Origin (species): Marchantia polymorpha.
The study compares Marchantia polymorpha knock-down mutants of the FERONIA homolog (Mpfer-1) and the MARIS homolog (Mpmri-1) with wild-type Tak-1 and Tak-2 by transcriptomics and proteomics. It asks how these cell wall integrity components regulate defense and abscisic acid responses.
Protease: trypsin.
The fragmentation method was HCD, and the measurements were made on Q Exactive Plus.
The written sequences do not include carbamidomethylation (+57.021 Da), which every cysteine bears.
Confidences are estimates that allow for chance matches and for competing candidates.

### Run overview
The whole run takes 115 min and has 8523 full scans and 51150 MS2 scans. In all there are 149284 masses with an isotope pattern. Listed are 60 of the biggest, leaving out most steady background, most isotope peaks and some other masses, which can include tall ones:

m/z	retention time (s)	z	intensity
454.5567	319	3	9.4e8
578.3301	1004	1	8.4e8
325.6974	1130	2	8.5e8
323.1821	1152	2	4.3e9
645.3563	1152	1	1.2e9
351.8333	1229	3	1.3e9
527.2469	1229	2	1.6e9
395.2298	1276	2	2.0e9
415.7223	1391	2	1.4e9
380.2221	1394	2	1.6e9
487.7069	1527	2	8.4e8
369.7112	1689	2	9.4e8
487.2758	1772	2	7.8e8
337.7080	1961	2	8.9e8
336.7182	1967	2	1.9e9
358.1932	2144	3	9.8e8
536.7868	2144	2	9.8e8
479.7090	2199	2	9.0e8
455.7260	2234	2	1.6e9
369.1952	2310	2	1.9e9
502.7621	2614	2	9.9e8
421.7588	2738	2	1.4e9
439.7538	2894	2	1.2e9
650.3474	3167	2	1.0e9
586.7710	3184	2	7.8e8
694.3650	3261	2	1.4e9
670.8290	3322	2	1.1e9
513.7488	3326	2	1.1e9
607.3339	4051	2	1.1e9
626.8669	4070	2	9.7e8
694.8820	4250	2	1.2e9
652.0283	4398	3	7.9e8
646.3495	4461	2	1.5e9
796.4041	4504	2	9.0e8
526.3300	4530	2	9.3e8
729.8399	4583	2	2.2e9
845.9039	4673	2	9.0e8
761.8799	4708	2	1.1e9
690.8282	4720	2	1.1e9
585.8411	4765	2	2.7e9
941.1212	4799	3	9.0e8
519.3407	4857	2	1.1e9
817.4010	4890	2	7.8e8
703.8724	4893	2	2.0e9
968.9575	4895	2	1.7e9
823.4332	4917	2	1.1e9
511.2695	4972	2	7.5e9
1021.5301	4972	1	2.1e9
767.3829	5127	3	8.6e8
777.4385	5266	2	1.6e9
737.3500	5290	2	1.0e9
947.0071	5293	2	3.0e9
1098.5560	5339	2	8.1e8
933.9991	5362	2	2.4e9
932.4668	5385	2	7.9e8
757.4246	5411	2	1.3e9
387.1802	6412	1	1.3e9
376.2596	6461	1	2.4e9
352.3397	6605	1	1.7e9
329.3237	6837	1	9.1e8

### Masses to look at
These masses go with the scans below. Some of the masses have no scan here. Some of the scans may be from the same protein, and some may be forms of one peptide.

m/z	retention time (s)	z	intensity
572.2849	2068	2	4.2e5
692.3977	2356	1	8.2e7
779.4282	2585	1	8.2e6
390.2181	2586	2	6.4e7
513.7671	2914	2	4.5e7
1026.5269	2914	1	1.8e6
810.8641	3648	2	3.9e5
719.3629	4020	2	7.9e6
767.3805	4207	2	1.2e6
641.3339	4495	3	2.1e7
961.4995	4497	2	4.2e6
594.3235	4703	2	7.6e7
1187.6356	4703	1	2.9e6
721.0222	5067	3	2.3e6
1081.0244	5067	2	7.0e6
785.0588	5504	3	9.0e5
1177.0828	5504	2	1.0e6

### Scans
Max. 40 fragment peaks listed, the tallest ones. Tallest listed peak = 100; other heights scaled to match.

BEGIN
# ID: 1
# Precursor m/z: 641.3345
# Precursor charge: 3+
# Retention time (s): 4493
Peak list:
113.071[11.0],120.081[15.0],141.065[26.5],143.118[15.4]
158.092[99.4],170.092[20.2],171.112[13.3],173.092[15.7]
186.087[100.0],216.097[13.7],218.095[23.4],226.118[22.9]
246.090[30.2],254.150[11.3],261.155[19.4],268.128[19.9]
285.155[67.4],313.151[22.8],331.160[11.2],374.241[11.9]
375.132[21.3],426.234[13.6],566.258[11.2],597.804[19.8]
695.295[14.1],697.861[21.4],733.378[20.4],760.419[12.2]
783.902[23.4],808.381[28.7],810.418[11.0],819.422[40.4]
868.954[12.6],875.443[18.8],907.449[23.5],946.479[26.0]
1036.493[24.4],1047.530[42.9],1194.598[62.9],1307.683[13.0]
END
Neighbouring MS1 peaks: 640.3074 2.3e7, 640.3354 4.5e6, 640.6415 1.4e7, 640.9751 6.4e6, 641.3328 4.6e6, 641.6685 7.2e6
Ranked matches:
* NAVATASIFTADEKELGGK: 0.99
Labelled peaks:
  186.09 b2
  158.09 a2
  285.16 b3
  1194.60 y11
  819.42 y16²⁺
  946.48 y9
  783.90 y15²⁺
  697.86 y13²⁺
  733.38 y14²⁺
  268.13 b3-NH3
  597.80 y11²⁺
  261.16 y3
  875.44 y8
  173.09 int(AT)
  143.12 int(AV-CO)
  120.08 immonium F
  171.11 int(AV)
  1307.68 y12
  868.95 y17²⁺
  760.42 y7
  374.24 y4
  331.16 int(ATAS)
  810.42 y16-H2O²⁺

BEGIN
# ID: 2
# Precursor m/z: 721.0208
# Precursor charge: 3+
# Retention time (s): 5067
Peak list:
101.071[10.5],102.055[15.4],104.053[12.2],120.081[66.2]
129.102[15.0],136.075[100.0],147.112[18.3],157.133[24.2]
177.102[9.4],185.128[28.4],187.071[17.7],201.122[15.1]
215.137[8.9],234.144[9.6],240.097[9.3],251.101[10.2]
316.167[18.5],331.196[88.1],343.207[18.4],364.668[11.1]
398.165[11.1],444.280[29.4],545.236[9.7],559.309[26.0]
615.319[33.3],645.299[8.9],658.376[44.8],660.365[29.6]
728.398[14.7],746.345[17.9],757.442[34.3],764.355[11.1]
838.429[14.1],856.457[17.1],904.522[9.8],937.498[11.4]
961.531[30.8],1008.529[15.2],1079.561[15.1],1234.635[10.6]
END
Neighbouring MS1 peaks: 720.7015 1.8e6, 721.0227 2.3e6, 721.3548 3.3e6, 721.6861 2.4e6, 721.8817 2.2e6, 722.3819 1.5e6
Ranked matches:
* QQTGFTTYSGEGFVVDLPSK: 0.99
Labelled peaks:
  136.08 immonium Y
  331.20 y3
  120.08 immonium F
  658.38 y6
  757.44 y7
  961.53 y9
  444.28 y4
  559.31 y5
  147.11 y1
  746.35 b7-H2O
  187.07 int(GE)
  102.06 immonium E
  129.10 y1-H2O
  398.17 b4-NH3
  764.36 b7
  1234.64 y12
  101.07 a1
  251.10 int(YS)
  545.24 b5-NH3
  234.14 y2
  240.10 b2-NH3
  645.30 b6-H2O

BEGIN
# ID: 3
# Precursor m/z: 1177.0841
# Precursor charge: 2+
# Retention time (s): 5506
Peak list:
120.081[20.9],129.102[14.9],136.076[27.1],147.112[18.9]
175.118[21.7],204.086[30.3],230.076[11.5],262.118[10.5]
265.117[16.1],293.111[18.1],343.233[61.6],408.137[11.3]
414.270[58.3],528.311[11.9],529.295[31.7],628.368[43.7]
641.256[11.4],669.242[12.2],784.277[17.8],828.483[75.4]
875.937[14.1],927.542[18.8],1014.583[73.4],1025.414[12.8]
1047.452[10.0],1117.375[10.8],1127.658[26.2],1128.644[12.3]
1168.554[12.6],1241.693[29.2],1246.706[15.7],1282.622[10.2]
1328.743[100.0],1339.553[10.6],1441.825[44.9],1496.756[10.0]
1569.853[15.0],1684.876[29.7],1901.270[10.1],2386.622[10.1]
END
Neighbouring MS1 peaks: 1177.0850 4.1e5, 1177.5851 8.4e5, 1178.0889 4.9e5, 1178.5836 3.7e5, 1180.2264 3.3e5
Ranked matches:
* YEDNFDQLSNLSVSIVDAPVK: 0.99
Labelled peaks:
  1328.74 y13
  828.48 y8
  1014.58 y10
  343.23 y3
  414.27 y4
  1441.83 y14
  628.37 y6
  529.30 y5
  1241.69 y12
  136.08 immonium Y
  1127.66 y11
  120.08 immonium F
  147.11 y1
  927.54 y9
  293.11 b2
  784.28 b6
  265.12 a2
  129.10 y1-H2O
  1025.41 b8
  1168.55 prec-NH3²⁺
  669.24 b5
  230.08 int(DN)
  641.26 a5
  408.14 b3
  262.12 int(NF)

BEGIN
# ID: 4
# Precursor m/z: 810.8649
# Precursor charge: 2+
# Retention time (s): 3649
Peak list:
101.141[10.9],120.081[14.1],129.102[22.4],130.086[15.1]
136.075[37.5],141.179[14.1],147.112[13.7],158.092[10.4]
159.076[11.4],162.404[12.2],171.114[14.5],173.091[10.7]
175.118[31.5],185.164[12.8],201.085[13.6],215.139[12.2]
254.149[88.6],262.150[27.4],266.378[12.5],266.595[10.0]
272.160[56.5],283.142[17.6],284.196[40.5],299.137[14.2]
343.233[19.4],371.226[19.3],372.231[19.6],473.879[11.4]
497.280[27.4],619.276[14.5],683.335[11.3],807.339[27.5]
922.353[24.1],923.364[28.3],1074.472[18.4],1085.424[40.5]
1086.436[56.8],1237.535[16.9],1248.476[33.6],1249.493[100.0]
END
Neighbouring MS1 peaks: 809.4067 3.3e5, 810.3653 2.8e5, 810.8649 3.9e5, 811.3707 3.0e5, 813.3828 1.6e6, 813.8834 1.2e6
Ranked matches:
* GTLVYYDGQMNDSR isolated at M+2: 0.98
Labelled peaks:
  254.15 b3-H2O
  1086.44 y9+i
  272.16 b3
  1085.42 y9
  136.08 immonium Y
  1248.48 y10
  175.12 y1
  923.36 y8+i
  807.34 y7
  262.15 y2
  922.35 y8
  343.23 a4
  371.23 b4
  215.14 int(TL)
  159.08 b2
  158.09 y1-NH3

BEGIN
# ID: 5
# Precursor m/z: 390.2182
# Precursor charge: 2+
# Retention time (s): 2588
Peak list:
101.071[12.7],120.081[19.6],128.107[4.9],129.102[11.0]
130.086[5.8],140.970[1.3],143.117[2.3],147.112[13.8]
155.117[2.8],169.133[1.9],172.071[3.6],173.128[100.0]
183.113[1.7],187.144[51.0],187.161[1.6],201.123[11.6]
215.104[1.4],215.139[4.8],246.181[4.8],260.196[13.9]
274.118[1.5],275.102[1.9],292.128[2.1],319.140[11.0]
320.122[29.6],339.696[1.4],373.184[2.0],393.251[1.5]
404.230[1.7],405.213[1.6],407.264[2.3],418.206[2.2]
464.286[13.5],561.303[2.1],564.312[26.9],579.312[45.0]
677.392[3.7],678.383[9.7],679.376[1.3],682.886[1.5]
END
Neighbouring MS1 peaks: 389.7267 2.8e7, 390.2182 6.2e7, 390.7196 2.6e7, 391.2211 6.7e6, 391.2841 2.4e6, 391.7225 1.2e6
Ranked matches:
* TVDGFIK: 0.99
Labelled peaks:
  173.13 a2
  579.31 y5
  320.12 int(DGF)
  120.08 immonium F
  260.20 y2
  147.11 y1
  464.29 y4
  201.12 b2
  129.10 y1-H2O
  678.38 y6
  130.09 y1-NH3
  407.26 y3
  561.30 y5-H2O
  183.11 b2-H2O
  339.70 y6²⁺
  215.10 int(VD)

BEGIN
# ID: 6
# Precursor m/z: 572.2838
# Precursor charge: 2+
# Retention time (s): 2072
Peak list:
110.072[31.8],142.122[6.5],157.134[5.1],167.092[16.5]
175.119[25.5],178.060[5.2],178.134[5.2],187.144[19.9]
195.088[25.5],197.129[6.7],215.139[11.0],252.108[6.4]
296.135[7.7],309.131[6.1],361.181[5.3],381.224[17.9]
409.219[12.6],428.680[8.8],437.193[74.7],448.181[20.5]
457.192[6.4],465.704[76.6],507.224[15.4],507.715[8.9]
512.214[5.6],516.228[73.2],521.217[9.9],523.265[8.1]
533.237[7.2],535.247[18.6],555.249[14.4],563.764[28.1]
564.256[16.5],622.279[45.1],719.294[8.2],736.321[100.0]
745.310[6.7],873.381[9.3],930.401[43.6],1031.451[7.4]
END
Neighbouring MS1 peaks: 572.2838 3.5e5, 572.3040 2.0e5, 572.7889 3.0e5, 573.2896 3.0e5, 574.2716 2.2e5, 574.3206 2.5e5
Ranked matches: no peptide assigned

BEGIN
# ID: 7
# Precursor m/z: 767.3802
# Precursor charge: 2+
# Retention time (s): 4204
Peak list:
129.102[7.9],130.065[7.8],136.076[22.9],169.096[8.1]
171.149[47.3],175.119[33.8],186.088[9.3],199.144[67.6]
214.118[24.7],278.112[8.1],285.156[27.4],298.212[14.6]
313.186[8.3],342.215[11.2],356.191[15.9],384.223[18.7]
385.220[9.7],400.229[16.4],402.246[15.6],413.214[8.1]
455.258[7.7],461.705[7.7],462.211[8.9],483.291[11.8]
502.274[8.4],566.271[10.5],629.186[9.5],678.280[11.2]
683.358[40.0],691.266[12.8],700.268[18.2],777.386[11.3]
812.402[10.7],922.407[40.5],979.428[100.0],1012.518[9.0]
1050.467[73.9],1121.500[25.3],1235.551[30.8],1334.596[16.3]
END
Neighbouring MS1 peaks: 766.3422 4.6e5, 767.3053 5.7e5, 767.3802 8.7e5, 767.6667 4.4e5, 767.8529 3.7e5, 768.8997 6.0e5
Ranked matches:
* VVVNAAGPFCDEVR isolated at M+1: 0.99
Labelled peaks:
  979.43 y8
  1050.47 y9
  199.14 b2
  171.15 a2
  922.41 y7
  175.12 y1
  1235.55 y11
  285.16 int(VNA)
  1121.50 y10
  214.12 int(VN)
  384.22 int(VVNA)
  356.19 int(VNAA)
  298.21 b3
  483.29 b5
  678.28 y5
  385.22 y3-H2O
  186.09 int(NA)
  462.21 y7²⁺+i
  313.19 int(VVN)
  461.71 y7²⁺

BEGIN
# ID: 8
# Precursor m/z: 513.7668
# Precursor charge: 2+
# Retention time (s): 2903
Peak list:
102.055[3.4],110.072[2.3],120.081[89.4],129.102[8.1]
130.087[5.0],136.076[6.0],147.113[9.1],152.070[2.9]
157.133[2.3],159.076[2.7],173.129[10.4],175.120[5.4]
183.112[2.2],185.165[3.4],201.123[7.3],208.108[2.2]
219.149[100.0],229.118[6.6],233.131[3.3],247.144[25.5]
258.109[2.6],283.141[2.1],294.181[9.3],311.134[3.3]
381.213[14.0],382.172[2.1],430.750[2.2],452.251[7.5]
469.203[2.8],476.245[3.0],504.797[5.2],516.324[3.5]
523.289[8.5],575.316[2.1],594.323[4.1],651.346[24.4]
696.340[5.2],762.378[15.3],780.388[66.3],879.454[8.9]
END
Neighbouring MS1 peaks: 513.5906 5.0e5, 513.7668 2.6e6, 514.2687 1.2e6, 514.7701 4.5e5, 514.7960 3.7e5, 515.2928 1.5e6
Ranked matches:
* FVEGAAASFK: 0.99
Labelled peaks:
  219.15 a2
  120.08 immonium F
  780.39 y8
  247.14 b2
  651.35 y7
  762.38 y8-H2O
  381.21 y3
  294.18 y2
  147.11 y1
  879.45 y9
  523.29 y5
  129.10 y1-H2O
  452.25 y4
  201.12 int(VE-CO)
  229.12 int(VE)
  130.09 y1-NH3
  594.32 y6
  102.06 immonium E
  159.08 int(AS)
  258.11 int(EGA)

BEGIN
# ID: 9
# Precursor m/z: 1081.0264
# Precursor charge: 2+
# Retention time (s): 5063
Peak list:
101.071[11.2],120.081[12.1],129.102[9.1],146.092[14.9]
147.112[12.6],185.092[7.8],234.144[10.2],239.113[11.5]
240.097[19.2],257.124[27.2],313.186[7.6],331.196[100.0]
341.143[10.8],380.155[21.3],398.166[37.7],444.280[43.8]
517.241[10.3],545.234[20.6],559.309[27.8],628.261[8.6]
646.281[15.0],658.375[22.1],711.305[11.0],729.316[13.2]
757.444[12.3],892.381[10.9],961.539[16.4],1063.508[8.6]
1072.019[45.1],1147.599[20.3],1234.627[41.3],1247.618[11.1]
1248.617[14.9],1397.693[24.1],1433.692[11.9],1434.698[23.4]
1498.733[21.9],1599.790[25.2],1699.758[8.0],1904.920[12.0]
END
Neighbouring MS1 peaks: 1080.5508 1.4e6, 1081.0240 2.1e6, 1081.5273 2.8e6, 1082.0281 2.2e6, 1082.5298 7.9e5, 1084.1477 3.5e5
Same neutral mass as scan 2, in a different charge state and at about the same time. Recurring here: that scan's y2, y3, y4, y5, y6, y7, y9 and y12.
Ranked matches:
* QQTGFTTYSGEGFVVDLPSK: 0.99
Labelled peaks:
  331.20 y3
  1072.02 prec-H2O²⁺
  444.28 y4
  1234.63 y12
  398.17 b4-NH3
  559.31 y5
  257.12 b2
  1599.79 y15
  1397.69 y13
  658.38 y6
  1498.73 y14
  545.23 b5-NH3
  1147.60 y11
  240.10 b2-NH3
  961.54 y9
  646.28 b6-NH3
  147.11 y1
  757.44 y7
  120.08 immonium F
  1904.92 y18
  239.11 b2-H2O
  101.07 a1
  341.14 b3-NH3
  234.14 y2
  129.10 y1-H2O
  1699.76 b16-H2O
  185.09 int(PS)
  313.19 y3-H2O

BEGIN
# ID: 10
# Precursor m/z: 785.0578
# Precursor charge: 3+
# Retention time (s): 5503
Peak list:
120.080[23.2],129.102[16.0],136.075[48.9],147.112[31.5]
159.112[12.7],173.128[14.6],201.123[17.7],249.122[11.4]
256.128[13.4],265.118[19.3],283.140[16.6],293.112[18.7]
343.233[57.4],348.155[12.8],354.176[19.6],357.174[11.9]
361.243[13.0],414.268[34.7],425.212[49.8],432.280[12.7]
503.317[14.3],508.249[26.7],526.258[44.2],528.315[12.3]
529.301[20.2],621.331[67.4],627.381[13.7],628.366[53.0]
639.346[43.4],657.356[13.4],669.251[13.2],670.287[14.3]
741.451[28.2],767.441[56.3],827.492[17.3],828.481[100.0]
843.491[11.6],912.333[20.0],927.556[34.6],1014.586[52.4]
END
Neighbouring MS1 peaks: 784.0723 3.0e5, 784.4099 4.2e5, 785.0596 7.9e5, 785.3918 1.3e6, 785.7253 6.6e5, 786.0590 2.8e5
The same neutral mass as scan 3, in a different charge state and at about the same time. Recurring here: scan 3's y1, y3, y4, y5, y6, y8, y9 and y10.
Ranked matches:
* YEDNFDQLSNLSVSIVDAPVK: 0.99
Labelled peaks:
  828.48 y8
  343.23 y3
  628.37 y6
  1014.59 y10
  136.08 immonium Y
  414.27 y4
  927.56 y9
  147.11 y1
  741.45 y7
  120.08 immonium F
  529.30 y5
  912.33 b7
  265.12 a2
  293.11 b2
  201.12 int(LS)
  129.10 y1-H2O
  173.13 int(LS-CO)
  669.25 b5
  357.17 int(DQL)

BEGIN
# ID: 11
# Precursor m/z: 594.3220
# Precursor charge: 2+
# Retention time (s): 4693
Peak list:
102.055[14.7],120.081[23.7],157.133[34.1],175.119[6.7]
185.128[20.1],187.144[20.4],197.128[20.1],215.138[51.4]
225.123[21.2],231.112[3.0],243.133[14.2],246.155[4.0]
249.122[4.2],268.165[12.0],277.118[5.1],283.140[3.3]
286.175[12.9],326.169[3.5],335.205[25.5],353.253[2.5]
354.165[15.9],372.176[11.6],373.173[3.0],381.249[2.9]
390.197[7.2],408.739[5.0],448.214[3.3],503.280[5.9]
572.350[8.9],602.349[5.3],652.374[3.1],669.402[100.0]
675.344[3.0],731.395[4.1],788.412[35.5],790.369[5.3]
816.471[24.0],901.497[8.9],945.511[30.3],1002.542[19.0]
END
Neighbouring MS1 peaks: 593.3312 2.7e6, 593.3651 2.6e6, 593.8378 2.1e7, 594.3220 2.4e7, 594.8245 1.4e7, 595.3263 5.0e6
Ranked matches:
* EIEFPGQVLR: 0.99
Labelled peaks:
  669.40 y6
  215.14 a2
  945.51 y8
  335.21 y6²⁺
  816.47 y7
  120.08 immonium F
  225.12 b2-H2O
  354.17 b3-H2O
  102.06 a1
  243.13 b2
  372.18 b3
  572.35 y5
  175.12 y1
  277.12 int(EF)
  408.74 y7²⁺
  249.12 int(EF-CO)
  283.14 int(PGQ)
  652.37 y6-NH3

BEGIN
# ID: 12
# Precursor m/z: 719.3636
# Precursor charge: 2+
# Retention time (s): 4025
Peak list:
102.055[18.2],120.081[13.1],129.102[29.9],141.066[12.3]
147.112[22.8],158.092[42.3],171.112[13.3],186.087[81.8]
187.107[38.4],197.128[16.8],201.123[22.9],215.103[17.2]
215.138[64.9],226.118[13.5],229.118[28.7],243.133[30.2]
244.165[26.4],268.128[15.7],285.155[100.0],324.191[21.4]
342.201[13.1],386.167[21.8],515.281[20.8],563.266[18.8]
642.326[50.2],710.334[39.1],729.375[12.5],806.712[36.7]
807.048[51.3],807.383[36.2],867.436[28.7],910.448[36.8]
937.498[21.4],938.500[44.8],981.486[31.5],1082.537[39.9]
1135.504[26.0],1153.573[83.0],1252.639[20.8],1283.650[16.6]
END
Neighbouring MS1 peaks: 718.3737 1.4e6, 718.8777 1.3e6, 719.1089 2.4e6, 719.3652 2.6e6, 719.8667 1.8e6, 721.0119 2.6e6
Relative to scan 1, this peptide measures about 484.27 Da lighter. Shared peaks include that scan's b2 and b3. Shifted by that mass: scan 1's y11 to 710.33 (y6 here).
Ranked matches:
* NAVATASIFTADEK: 0.99
Labelled peaks:
  285.16 b3
  1153.57 y11
  186.09 b2
  158.09 a2
  1082.54 y10
  710.33 y6
  910.45 y8
  981.49 y9
  129.10 y1-H2O
  201.12 int(SI)
  147.11 y1
  1252.64 y12
  563.27 y5
  102.06 immonium E
  268.13 b3-NH3
  171.11 int(AV)
  120.08 immonium F

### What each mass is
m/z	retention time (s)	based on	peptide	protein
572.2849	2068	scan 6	unknown	-
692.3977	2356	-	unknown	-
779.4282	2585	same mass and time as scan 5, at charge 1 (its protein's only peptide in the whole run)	TVDGFIK	Uncharacterized protein (A0A176WQ93) (rests on one peptide)
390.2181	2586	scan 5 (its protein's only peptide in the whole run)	TVDGFIK	Uncharacterized protein (A0A176WQ93) (rests on one peptide)
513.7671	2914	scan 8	FVEGAAASFK	23 kDa subunit of oxygen evolving system of photosystem II (A0A176WBP4)
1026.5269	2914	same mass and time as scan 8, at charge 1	FVEGAAASFK	23 kDa subunit of oxygen evolving system of photosystem II (A0A176WBP4)
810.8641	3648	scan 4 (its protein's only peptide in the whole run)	GTLVYYDGQMNDSR isolated at M+2	Glycerol-3-phosphate dehydrogenase (A0A176W3Q3) (rests on one peptide)
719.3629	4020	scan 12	NAVATASIFTADEK	23 kDa subunit of oxygen evolving system of photosystem II (A0A176WBP4)
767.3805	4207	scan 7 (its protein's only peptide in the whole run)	VVVNAAGPFCDEVR isolated at M+1	Glycerol-3-phosphate dehydrogenase (A0A176W3Q3) (rests on one peptide)
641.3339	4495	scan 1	NAVATASIFTADEKELGGK	23 kDa subunit of oxygen evolving system of photosystem II (A0A176WBP4)
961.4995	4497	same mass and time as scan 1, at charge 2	NAVATASIFTADEKELGGK	23 kDa subunit of oxygen evolving system of photosystem II (A0A176WBP4)
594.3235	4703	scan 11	EIEFPGQVLR	23 kDa subunit of oxygen evolving system of photosystem II (A0A176WBP4)
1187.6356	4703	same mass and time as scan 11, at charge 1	EIEFPGQVLR	23 kDa subunit of oxygen evolving system of photosystem II (A0A176WBP4)
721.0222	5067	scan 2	QQTGFTTYSGEGFVVDLPSK	23 kDa subunit of oxygen evolving system of photosystem II (A0A176WBP4)
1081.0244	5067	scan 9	QQTGFTTYSGEGFVVDLPSK	23 kDa subunit of oxygen evolving system of photosystem II (A0A176WBP4)
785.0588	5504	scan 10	YEDNFDQLSNLSVSIVDAPVK	23 kDa subunit of oxygen evolving system of photosystem II (A0A176WBP4)
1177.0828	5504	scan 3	YEDNFDQLSNLSVSIVDAPVK	23 kDa subunit of oxygen evolving system of photosystem II (A0A176WBP4)

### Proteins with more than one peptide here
- Scans 1, 2, 3, 8, 9, 10, 11 and 12: 6 peptides of 23 kDa subunit of oxygen evolving system of photosystem II (AXG93_509s1070, A0A176WBP4). These scans cover residues 111-130, 136-166, 203-221 and 272-281 of its 283 residues.
- Scans 4 and 7: 2 peptides of Glycerol-3-phosphate dehydrogenase (AXG93_3337s1090, A0A176W3Q3). These scans cover residues 222-235 and 289-302 of its 631 residues.